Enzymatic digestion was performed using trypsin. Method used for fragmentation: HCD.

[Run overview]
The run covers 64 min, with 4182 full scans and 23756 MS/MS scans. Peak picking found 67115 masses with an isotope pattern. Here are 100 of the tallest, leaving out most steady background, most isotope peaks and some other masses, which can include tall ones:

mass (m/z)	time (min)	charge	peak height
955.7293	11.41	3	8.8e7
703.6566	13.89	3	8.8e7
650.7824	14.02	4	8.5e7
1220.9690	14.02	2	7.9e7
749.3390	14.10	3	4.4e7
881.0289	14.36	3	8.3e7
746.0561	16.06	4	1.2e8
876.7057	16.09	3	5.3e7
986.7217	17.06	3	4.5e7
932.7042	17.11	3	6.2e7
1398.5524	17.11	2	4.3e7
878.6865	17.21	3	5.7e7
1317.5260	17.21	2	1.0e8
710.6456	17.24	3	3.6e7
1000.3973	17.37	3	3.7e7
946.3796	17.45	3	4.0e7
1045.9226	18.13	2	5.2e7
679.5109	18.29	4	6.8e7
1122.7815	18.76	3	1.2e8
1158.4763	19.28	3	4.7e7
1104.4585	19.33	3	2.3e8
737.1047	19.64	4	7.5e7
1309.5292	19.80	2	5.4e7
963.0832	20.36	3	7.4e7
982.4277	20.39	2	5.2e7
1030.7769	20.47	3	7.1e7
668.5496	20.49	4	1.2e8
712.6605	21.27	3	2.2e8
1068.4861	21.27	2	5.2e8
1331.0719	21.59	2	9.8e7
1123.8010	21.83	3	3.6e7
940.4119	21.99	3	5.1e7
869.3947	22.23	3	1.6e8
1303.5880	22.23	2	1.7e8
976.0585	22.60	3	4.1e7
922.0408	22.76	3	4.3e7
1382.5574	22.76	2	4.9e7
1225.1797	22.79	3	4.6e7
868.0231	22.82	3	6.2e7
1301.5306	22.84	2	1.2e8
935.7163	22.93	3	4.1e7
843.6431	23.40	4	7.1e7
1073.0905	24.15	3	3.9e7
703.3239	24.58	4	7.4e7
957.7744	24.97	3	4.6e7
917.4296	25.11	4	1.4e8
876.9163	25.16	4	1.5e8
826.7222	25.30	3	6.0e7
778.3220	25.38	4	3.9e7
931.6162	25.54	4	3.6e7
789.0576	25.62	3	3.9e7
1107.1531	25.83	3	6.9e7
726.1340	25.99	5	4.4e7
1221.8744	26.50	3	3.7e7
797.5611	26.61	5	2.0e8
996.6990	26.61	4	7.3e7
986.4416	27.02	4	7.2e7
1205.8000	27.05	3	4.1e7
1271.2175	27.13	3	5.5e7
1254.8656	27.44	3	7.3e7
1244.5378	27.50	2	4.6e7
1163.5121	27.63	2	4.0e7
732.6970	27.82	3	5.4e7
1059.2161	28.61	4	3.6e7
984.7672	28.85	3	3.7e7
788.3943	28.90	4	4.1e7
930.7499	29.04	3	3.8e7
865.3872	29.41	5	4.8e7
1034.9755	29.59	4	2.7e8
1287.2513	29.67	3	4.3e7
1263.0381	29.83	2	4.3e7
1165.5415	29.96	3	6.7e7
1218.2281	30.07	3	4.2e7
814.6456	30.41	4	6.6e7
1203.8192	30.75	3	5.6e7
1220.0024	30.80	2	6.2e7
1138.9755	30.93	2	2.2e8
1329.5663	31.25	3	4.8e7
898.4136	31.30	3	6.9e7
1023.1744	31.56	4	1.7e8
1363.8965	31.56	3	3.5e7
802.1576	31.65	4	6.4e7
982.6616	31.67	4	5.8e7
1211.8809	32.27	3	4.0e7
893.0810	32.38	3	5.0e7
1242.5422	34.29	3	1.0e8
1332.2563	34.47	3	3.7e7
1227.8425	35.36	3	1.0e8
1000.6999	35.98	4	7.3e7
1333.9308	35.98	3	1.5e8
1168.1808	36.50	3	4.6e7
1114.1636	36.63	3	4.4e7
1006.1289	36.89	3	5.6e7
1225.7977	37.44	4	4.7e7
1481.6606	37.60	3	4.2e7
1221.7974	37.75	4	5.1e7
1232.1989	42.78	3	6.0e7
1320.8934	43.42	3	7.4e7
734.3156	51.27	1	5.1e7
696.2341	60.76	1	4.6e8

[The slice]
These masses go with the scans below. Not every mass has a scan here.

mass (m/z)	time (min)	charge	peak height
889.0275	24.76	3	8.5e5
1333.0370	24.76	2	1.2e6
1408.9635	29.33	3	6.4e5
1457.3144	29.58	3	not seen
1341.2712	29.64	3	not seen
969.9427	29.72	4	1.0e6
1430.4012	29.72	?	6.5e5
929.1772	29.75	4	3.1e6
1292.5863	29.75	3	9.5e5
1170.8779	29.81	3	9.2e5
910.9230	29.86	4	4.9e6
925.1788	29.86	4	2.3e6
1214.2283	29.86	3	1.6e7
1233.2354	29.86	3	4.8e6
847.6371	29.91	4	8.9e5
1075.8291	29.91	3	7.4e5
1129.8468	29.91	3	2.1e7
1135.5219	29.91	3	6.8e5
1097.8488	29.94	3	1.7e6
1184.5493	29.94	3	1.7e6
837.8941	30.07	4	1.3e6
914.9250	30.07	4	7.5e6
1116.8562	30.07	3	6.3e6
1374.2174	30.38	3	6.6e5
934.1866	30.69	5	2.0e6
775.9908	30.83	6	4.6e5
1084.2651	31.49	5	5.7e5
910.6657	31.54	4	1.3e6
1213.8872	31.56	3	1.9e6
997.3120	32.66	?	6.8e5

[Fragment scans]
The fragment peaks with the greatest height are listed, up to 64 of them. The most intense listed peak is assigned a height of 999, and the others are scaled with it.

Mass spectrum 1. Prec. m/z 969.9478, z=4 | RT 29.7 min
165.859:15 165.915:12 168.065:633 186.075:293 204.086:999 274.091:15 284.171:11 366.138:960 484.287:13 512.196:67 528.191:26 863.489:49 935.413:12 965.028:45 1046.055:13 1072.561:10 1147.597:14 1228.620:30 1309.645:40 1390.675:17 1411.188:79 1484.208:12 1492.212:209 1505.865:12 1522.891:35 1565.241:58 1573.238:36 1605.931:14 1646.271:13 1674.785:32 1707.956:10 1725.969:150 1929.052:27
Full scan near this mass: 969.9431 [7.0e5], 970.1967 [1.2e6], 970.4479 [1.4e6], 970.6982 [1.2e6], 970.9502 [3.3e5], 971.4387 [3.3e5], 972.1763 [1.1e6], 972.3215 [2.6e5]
Peak annotations: none made
Best hit: unknown

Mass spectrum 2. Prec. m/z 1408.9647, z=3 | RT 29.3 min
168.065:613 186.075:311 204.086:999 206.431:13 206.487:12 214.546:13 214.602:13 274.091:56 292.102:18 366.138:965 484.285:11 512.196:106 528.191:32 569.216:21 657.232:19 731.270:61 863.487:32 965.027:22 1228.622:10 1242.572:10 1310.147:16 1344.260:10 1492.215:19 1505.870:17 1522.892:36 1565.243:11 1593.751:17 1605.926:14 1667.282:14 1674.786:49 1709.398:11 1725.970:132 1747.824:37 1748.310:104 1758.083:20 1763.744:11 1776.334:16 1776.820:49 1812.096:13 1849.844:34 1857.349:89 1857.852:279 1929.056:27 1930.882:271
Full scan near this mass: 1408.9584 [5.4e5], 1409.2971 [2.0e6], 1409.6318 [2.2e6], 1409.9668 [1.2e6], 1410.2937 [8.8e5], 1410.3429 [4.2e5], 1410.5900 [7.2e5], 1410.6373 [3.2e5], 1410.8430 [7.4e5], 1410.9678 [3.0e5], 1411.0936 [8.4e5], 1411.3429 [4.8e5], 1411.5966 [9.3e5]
Peak annotations: none made
Best hit: none found

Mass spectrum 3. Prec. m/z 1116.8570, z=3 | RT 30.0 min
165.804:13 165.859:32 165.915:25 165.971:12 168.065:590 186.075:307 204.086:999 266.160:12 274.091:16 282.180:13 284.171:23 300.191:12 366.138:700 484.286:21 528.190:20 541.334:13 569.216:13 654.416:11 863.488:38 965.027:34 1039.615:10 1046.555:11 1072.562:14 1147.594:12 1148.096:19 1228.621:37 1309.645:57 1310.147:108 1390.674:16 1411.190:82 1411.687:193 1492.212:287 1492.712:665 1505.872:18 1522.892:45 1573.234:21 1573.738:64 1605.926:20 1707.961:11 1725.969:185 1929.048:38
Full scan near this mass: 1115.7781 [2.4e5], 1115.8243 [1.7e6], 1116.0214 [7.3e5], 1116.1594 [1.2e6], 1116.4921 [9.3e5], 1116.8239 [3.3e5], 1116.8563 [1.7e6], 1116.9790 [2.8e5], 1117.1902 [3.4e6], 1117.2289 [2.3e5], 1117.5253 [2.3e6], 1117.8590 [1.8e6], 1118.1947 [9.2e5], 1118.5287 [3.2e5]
Peak annotations: 284.171 y2; 484.286 y4; 300.191 b3; 541.334 b6; 654.416 b7; 1039.615 b11; 266.160 y2-H2O; 282.180 b3-H2O; 168.065 oxonium HexNAc-2H2O; 186.075 oxonium HexNAc-H2O; 204.086 oxonium HexNAc; 366.138 oxonium HexHexNAc; 528.190 oxonium Hex2HexNAc; 863.488 Y1²⁺; 965.027 Y2²⁺; 1522.892 Y0; 1725.969 Y1; 1929.048 Y2
Best hit: VVTVAALGTN[+1825.6610]ISIHK - 0.90

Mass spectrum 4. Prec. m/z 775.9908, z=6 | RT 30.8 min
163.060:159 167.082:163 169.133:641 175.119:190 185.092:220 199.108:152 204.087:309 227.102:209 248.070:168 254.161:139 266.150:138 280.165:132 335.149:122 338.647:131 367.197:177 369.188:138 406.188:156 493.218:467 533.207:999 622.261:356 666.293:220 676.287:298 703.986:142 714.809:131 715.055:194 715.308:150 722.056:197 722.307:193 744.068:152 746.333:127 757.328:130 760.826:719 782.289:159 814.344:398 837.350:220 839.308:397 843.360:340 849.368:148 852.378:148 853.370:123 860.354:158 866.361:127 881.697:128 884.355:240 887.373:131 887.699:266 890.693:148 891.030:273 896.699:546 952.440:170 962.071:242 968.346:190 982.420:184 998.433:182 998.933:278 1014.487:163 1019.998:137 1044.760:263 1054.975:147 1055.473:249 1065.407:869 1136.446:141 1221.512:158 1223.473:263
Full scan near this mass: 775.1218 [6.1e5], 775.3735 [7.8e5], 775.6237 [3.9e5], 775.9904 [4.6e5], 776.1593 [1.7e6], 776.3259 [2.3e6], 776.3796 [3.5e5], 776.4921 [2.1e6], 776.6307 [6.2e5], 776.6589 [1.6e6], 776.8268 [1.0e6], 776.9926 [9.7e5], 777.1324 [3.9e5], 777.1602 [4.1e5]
Peak annotations: 175.119 y1; 335.149 y2; 406.188 y3; 493.218 y4; 622.261 y5; 782.289 y6; 839.308 y7; 968.346 y8; 1065.407 y9; 533.207 y9²⁺; 1136.446 y10; 1223.473 y11; 760.826 y14²⁺; 884.355 y16²⁺; 982.420 y18²⁺; 254.161 b2; 369.188 b3; 676.287 b5; 338.647 b5²⁺; 1014.487 b8; 852.378 b14²⁺; 998.433 b16²⁺; 1054.975 b17²⁺; 814.344 b20³⁺; 843.360 b21³⁺; 896.699 b22³⁺; 962.071 b24³⁺; 167.082 int PS-H2O; 185.092 int PS; 199.108 int PE-CO; 227.102 int PE; 248.070 int SC[+57.0215]; 998.933 b16²⁺ 13C; 1055.473 b17²⁺ 13C
Best hit: RPDFC[+57.0215]PLQC[+57.0215]PAHSHYELC[+57.0215]GDSC[+57.0215]PVSC[+57.0215]PSLSAPEGC[+57.0215]ESAC[+57.0215]R - 0.99

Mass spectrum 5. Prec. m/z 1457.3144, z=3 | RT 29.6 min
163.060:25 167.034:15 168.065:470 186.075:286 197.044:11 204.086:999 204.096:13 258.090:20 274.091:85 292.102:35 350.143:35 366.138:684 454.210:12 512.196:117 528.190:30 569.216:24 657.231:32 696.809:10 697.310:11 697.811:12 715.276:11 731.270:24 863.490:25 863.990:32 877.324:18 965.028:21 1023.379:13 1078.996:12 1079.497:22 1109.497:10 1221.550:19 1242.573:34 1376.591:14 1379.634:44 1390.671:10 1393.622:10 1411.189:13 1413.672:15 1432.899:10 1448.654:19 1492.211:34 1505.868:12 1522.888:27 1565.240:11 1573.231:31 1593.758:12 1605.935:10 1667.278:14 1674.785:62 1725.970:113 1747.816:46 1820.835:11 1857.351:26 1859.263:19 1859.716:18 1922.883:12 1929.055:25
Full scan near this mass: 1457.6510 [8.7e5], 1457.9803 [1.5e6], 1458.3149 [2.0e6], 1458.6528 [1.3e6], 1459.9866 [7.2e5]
Peak annotations: none made
Best hit: unknown

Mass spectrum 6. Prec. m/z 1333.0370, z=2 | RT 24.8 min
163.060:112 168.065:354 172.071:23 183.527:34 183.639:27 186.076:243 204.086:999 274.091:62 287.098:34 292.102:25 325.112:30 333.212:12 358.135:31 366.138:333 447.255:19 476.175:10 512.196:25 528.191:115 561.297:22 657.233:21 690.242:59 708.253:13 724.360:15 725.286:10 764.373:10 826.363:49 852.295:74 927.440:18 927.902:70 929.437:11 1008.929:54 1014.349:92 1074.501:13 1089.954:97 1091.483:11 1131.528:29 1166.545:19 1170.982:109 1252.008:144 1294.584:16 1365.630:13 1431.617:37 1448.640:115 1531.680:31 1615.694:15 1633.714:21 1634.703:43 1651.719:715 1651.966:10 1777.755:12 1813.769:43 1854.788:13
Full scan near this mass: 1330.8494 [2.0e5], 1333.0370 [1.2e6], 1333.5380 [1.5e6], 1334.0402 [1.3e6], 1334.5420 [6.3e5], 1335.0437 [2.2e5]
Peak annotations: 333.212 y3; 447.255 y4; 561.297 y5; 724.360 y6; 172.071 b2; 287.098 b3; 358.135 b4; 725.286 b7; 168.065 oxonium HexNAc-2H2O; 186.076 oxonium HexNAc-H2O; 204.086 oxonium HexNAc; 366.138 oxonium HexHexNAc; 528.191 oxonium Hex2HexNAc; 826.363 Y1²⁺; 927.902 Y2²⁺; 1008.929 Y3²⁺; 1089.954 Y4²⁺; 1170.982 Y5²⁺; 1448.640 Y0; 1651.719 Y1; 1854.788 Y2
Best hit: NGDAYGFYNNSVK plus an N-glycan near 1216 Da; its composition is open - 0.90

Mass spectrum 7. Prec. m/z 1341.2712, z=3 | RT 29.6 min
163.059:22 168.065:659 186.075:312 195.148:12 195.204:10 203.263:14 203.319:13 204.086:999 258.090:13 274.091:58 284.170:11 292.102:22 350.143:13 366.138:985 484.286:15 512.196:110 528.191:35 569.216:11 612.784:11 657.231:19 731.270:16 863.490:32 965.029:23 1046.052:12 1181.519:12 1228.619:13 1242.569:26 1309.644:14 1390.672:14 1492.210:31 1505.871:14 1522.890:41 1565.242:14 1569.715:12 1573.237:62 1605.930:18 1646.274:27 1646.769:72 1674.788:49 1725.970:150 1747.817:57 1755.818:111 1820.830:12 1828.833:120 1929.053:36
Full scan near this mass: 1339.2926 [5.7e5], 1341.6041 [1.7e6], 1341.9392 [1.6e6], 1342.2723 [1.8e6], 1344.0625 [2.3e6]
Peak annotations: none made
Best hit: no reliable match

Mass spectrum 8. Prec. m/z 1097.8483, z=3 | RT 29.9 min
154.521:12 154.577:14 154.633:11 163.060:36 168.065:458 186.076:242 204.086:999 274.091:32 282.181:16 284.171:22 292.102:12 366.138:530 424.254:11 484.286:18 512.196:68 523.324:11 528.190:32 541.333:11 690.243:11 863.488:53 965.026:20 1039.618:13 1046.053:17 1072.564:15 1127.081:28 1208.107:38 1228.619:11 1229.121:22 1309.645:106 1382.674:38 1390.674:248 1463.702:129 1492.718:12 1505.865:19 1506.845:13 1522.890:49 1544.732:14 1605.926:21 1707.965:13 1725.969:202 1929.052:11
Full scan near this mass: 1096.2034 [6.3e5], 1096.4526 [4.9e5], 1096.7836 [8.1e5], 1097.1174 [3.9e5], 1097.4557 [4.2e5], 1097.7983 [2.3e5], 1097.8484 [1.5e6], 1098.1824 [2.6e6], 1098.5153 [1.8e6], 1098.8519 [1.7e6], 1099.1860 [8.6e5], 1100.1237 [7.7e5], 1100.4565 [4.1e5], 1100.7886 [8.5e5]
Peak annotations: 284.171 y2; 484.286 y4; 541.333 b6; 1039.618 b11; 282.181 b3-H2O; 523.324 b6-H2O; 168.065 oxonium HexNAc-2H2O; 186.076 oxonium HexNAc-H2O; 204.086 oxonium HexNAc; 366.138 oxonium HexHexNAc; 512.196 oxonium HexHexNAcFuc; 528.190 oxonium Hex2HexNAc; 863.488 Y1²⁺; 965.026 Y2²⁺; 1046.053 Y3²⁺; 1127.081 Y4²⁺; 1208.107 Y5²⁺; 1522.890 Y0; 1725.969 Y1; 1929.052 Y2
Best hit: VVTVAALGTNISIHK plus an N-glycan near 1769 Da; its composition is open - 0.90

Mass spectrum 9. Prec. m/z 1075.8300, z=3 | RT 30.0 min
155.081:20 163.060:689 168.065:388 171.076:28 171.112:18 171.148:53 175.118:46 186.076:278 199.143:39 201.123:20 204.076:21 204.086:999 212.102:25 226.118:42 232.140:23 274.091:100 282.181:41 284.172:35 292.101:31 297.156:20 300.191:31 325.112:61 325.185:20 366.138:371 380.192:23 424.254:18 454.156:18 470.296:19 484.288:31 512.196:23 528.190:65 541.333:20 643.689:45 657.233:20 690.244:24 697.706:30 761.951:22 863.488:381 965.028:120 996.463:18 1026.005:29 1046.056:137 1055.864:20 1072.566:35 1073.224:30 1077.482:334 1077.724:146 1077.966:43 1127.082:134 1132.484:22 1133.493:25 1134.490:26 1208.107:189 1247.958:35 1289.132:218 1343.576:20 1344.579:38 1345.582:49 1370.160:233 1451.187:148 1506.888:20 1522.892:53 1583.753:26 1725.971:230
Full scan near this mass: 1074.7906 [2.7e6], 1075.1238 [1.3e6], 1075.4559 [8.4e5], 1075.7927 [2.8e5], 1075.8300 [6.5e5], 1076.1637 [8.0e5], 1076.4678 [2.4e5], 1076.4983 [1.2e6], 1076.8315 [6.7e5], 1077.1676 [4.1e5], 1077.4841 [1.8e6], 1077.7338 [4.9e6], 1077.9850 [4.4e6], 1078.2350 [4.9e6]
Peak annotations: 284.172 y2; 484.288 y4; 199.143 b2; 300.191 b3; 470.296 b5; 541.333 b6; 282.181 b3-H2O; 171.148 a2; 168.065 oxonium HexNAc-2H2O; 186.076 oxonium HexNAc-H2O; 204.086 oxonium HexNAc; 366.138 oxonium HexHexNAc; 528.190 oxonium Hex2HexNAc; 643.689 Y2³⁺; 697.706 Y3³⁺; 761.951 Y0²⁺; 863.488 Y1²⁺; 965.028 Y2²⁺; 1046.056 Y3²⁺; 1127.082 Y4²⁺; 1208.107 Y5²⁺; 1522.892 Y0; 1725.971 Y1; 171.112 int VA; 201.123 int VT
Best hit: VVTVAALGTNISIHK with an N-glycan of about 1703 Da, composition not settled - 0.90

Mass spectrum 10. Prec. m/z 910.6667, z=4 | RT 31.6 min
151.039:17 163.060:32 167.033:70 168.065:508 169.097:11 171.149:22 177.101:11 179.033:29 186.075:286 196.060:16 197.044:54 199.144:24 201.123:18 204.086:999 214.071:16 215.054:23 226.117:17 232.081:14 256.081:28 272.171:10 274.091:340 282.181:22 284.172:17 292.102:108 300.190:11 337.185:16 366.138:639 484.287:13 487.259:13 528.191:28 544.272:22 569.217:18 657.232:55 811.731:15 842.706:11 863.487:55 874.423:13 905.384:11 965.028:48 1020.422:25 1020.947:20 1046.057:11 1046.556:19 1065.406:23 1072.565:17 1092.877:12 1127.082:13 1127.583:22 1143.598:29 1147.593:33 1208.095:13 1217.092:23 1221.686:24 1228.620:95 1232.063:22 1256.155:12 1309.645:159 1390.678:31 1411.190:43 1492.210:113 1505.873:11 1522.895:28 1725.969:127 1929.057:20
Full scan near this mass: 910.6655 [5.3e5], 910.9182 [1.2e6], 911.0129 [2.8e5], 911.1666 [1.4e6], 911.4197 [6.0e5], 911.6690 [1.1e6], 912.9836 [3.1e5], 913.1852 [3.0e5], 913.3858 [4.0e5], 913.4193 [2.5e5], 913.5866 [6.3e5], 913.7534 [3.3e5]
Peak annotations: 284.172 y2; 484.287 y4; 199.144 b2; 300.190 b3; 282.181 b3-H2O; 171.149 a2; 168.065 oxonium HexNAc-2H2O; 186.075 oxonium HexNAc-H2O; 204.086 oxonium HexNAc; 274.091 oxonium NeuAc-H2O; 292.102 oxonium NeuAc; 366.138 oxonium HexHexNAc; 528.191 oxonium Hex2HexNAc; 657.232 oxonium HexHexNAcNeuAc; 863.487 Y1²⁺; 965.028 Y2²⁺; 1046.057 Y3²⁺; 1127.082 Y4²⁺; 1208.095 Y5²⁺; 1522.895 Y0; 1725.969 Y1; 1929.057 Y2; 201.123 int VT; 1046.556 Y3²⁺ 13C; 1127.583 Y4²⁺ 13C
Best hit: VVTVAALGTN[+2116.7564]ISIHK - 0.90

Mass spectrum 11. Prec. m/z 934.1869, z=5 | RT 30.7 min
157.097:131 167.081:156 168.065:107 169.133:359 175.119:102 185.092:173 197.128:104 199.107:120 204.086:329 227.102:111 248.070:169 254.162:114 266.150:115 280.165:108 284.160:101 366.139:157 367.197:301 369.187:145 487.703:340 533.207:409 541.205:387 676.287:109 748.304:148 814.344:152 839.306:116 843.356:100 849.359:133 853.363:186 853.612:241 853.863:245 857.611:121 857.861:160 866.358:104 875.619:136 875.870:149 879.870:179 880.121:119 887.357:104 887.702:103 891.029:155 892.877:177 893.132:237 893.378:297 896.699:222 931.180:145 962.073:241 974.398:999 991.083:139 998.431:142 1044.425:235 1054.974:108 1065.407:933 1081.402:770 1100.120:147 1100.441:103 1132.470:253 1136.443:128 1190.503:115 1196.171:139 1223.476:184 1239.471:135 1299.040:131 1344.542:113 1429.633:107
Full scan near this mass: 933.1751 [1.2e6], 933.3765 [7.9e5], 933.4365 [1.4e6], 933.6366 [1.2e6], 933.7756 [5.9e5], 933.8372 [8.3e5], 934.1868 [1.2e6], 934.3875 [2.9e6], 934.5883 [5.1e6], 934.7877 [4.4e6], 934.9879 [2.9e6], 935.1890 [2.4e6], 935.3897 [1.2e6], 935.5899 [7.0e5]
Peak annotations: none made
Best hit: none found

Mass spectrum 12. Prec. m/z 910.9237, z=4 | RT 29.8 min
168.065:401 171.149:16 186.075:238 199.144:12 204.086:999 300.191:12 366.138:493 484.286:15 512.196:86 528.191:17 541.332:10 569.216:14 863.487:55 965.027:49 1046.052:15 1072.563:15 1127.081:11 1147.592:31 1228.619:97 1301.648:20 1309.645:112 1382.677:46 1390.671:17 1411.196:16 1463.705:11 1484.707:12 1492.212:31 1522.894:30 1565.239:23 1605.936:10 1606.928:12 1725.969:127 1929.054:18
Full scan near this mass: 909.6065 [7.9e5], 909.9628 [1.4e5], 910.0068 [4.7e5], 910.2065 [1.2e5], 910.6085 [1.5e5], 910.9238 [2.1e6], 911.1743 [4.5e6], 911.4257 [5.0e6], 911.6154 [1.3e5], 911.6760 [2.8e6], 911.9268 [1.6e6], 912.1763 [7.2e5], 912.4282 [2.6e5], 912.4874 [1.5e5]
Peak annotations: 484.286 y4; 199.144 b2; 300.191 b3; 541.332 b6; 171.149 a2; 168.065 oxonium HexNAc-2H2O; 186.075 oxonium HexNAc-H2O; 204.086 oxonium HexNAc; 366.138 oxonium HexHexNAc; 512.196 oxonium HexHexNAcFuc; 528.191 oxonium Hex2HexNAc; 863.487 Y1²⁺; 965.027 Y2²⁺; 1046.052 Y3²⁺; 1127.081 Y4²⁺; 1522.894 Y0; 1725.969 Y1; 1929.054 Y2
Best hit: VVTVAALGTNISIHK carrying about 2118 Da of N-glycan of unsettled composition - 0.90

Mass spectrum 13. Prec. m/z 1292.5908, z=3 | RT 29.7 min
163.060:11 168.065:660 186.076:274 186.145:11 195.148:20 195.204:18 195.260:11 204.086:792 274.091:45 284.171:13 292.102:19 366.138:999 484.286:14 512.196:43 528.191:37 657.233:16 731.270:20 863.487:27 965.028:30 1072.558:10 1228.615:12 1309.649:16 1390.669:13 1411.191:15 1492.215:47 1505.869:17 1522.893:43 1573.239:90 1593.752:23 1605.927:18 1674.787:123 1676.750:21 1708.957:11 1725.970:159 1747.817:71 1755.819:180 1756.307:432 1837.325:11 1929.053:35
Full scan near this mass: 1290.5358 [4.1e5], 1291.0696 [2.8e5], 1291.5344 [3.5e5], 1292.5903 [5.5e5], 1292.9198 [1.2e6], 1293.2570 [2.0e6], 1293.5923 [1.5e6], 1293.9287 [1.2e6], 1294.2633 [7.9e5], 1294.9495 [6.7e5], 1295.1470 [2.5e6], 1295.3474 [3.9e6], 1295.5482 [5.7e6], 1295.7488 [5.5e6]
Peak annotations: none made
Best hit: unknown

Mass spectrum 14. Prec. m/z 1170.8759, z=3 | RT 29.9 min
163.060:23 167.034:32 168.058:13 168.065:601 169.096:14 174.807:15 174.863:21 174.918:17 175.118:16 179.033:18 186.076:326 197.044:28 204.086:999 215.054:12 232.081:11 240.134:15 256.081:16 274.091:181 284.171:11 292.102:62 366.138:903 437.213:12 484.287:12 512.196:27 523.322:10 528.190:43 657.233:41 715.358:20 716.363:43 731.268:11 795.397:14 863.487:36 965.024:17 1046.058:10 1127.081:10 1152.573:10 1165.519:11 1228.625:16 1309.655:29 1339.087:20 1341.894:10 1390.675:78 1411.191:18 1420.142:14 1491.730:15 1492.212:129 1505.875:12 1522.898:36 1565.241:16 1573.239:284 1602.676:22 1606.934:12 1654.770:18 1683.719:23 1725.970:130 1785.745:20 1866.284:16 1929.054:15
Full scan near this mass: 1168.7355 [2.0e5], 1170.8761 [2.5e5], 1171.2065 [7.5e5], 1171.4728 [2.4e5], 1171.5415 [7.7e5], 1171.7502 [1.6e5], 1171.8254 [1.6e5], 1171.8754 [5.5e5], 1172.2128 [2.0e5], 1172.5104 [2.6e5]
Peak annotations: none made
Best hit: no confident match

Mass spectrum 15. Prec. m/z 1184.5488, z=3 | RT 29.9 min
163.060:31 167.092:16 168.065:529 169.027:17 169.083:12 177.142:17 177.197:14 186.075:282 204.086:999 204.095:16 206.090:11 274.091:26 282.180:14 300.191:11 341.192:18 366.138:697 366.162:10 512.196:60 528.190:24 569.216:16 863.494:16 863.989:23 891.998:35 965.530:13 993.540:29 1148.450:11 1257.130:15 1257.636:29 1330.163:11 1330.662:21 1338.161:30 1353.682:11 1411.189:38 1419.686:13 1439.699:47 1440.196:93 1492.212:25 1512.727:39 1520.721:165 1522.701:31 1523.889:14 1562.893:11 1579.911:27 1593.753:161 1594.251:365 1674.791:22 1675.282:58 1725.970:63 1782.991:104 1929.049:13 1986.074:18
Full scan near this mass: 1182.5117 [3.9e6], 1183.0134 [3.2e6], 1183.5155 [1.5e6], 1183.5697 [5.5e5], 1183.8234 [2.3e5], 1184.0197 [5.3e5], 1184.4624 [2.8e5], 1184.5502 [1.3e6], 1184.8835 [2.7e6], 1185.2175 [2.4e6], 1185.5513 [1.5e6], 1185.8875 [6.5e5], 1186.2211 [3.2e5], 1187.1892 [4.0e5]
Peak annotations: none made
Best hit: no peptide assigned

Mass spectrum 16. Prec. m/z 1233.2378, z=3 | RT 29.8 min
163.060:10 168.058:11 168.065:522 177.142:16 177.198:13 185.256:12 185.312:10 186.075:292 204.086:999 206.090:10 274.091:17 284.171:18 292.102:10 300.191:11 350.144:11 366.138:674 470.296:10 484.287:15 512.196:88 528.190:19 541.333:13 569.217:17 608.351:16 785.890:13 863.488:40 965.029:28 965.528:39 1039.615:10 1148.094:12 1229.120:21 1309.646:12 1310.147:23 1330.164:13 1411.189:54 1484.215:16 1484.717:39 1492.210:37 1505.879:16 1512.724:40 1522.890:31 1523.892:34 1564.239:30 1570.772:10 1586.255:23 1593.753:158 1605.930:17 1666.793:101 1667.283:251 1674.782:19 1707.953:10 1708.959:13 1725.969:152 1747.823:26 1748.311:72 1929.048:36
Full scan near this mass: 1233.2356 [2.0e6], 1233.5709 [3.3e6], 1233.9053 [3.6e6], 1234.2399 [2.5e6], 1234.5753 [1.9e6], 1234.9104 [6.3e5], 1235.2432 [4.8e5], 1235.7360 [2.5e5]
Peak annotations: 284.171 y2; 484.287 y4; 300.191 b3; 470.296 b5; 541.333 b6; 1039.615 b11; 168.065 oxonium HexNAc-2H2O; 186.075 oxonium HexNAc-H2O; 204.086 oxonium HexNAc; 366.138 oxonium HexHexNAc; 512.196 oxonium HexHexNAcFuc; 528.190 oxonium Hex2HexNAc; 863.488 Y1²⁺; 965.029 Y2²⁺; 1522.890 Y0; 1725.969 Y1; 1929.048 Y2; 965.528 Y2²⁺ 13C; 1523.892 Y0 13C
Best hit: VVTVAALGTNISIHK plus an N-glycan near 2175 Da; its composition is open - 0.90

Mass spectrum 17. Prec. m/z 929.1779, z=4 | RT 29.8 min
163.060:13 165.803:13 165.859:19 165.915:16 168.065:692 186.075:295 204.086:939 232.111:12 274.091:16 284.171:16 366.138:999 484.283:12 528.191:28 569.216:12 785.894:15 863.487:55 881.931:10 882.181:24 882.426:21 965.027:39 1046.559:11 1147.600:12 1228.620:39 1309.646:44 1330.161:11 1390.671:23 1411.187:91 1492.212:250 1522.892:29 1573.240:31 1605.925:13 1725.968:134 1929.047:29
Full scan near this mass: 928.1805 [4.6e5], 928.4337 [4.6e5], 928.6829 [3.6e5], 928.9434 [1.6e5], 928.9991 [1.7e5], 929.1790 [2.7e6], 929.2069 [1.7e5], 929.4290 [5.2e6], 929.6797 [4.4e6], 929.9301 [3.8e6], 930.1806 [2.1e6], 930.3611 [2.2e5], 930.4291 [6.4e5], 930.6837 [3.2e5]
Peak annotations: none made
Best hit: no reliable match

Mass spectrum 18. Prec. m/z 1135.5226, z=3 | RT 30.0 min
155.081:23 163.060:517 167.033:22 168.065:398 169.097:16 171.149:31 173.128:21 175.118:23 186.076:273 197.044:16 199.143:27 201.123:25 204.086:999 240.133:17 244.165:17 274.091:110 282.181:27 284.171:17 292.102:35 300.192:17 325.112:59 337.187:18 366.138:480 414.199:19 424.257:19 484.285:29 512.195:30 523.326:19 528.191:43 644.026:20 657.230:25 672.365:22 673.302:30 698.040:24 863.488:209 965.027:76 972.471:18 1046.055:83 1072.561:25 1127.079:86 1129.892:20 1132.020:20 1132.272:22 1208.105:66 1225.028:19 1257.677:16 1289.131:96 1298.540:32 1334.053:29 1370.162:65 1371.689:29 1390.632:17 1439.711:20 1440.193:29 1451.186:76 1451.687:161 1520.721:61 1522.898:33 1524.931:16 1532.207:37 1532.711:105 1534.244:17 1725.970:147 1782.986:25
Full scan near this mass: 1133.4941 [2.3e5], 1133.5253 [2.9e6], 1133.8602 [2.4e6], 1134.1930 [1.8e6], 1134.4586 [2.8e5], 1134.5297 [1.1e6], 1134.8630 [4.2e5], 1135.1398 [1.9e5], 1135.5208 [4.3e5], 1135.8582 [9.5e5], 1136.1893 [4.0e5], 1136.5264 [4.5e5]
Peak annotations: 284.171 y2; 484.285 y4; 199.143 b2; 300.192 b3; 282.181 b3-H2O; 523.326 b6-H2O; 171.149 a2; 168.065 oxonium HexNAc-2H2O; 186.076 oxonium HexNAc-H2O; 204.086 oxonium HexNAc; 274.091 oxonium NeuAc-H2O; 292.102 oxonium NeuAc; 366.138 oxonium HexHexNAc; 512.195 oxonium HexHexNAcFuc; 528.191 oxonium Hex2HexNAc; 657.230 oxonium HexHexNAcNeuAc; 863.488 Y1²⁺; 965.027 Y2²⁺; 1046.055 Y3²⁺; 1127.079 Y4²⁺; 1208.105 Y5²⁺; 1522.898 Y0; 1725.970 Y1; 173.128 int VT-CO; 201.123 int VT
Best hit: VVTVAALGTNISIHK with an N-glycan of about 1882 Da, composition not settled - 0.90

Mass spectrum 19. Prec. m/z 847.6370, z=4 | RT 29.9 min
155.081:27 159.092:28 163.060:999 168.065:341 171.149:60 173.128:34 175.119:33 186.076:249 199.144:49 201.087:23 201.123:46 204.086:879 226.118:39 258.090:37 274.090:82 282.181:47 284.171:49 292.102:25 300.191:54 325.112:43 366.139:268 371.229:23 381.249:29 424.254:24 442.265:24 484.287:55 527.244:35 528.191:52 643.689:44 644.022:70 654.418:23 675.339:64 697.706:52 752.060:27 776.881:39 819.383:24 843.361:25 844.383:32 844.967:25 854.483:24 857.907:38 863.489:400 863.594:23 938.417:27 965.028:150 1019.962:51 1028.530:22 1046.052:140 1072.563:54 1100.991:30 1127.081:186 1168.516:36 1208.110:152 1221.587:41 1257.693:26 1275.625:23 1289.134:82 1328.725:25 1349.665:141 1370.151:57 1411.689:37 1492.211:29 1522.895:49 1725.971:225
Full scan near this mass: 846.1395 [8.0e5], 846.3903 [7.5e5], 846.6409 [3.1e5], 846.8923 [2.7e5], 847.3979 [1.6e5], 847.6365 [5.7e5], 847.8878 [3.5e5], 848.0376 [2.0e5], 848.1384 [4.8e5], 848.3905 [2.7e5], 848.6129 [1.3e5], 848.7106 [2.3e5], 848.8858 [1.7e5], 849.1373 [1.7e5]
Peak annotations: 284.171 y2; 484.287 y4; 199.144 b2; 300.191 b3; 654.418 b7; 282.181 b3-H2O; 381.249 b4-H2O; 171.149 a2; 168.065 oxonium HexNAc-2H2O; 186.076 oxonium HexNAc-H2O; 204.086 oxonium HexNAc; 366.139 oxonium HexHexNAc; 528.191 oxonium Hex2HexNAc; 643.689 Y2³⁺; 697.706 Y3³⁺; 863.489 Y1²⁺; 965.028 Y2²⁺; 1046.052 Y3²⁺; 1127.081 Y4²⁺; 1208.110 Y5²⁺; 1522.895 Y0; 1725.971 Y1; 173.128 int VT-CO; 201.123 int VT; 371.229 int VTVA; 644.022 Y2³⁺ 13C
Best hit: VVTVAALGTNISIHK plus an N-glycan near 1865 Da; its composition is open - 0.90

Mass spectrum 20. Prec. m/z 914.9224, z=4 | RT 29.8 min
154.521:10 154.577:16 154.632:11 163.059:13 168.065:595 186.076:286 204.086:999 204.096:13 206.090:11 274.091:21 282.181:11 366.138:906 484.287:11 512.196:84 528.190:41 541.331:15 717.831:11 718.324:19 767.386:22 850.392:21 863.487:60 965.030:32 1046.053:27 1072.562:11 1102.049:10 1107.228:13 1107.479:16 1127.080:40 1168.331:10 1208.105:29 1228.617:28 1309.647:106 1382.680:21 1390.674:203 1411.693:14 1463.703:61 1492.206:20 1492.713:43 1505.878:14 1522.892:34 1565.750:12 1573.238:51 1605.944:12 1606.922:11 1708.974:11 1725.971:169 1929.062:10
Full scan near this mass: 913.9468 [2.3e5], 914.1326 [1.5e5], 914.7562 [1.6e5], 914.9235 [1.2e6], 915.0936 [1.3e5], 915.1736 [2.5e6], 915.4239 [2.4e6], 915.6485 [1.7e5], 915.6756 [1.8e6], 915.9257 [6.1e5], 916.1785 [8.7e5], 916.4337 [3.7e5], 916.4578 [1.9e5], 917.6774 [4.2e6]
Peak annotations: none made
Best hit: unassigned

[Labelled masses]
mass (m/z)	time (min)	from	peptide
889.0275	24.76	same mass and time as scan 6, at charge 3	NGDAYGFYNNSVK plus an N-glycan near 1216 Da; its composition is open
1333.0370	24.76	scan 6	NGDAYGFYNNSVK with an N-glycan of about 1216 Da, composition not settled
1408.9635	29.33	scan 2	unknown
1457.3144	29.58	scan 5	unknown
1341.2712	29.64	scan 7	unknown
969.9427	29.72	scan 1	unknown
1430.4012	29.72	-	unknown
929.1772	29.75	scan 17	unknown
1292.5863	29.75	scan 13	unknown
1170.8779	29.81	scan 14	unknown
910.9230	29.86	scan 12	VVTVAALGTNISIHK with an N-glycan of about 2118 Da, composition not settled
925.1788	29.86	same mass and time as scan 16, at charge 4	VVTVAALGTNISIHK with an N-glycan of about 2175 Da, composition not settled
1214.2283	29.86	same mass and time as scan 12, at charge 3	VVTVAALGTNISIHK, glycosylated (about 2118 Da of glycan, composition uncertain)
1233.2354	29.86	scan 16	VVTVAALGTNISIHK with an N-glycan of about 2175 Da, composition not settled
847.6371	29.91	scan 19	VVTVAALGTNISIHK carrying about 1865 Da of N-glycan of unsettled composition
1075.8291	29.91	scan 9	VVTVAALGTNISIHK, glycosylated (about 1703 Da of glycan, composition uncertain)
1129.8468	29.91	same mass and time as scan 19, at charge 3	VVTVAALGTNISIHK carrying about 1865 Da of N-glycan of unsettled composition
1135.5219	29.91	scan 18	VVTVAALGTNISIHK, glycosylated (about 1882 Da of glycan, composition uncertain)
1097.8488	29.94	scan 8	VVTVAALGTNISIHK with an N-glycan of about 1769 Da, composition not settled
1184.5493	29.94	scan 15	unknown
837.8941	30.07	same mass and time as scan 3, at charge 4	VVTVAALGTN[+1825.6610]ISIHK
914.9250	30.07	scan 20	unknown
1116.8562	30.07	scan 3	VVTVAALGTN[+1825.6610]ISIHK
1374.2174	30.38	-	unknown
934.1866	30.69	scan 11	unknown
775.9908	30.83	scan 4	RPDFC[+57.0215]PLQC[+57.0215]PAHSHYELC[+57.0215]GDSC[+57.0215]PVSC[+57.0215]PSLSAPEGC[+57.0215]ESAC[+57.0215]R
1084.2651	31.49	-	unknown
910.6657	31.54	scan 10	VVTVAALGTN[+2116.7564]ISIHK
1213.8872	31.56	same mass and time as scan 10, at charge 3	VVTVAALGTN[+2116.7564]ISIHK
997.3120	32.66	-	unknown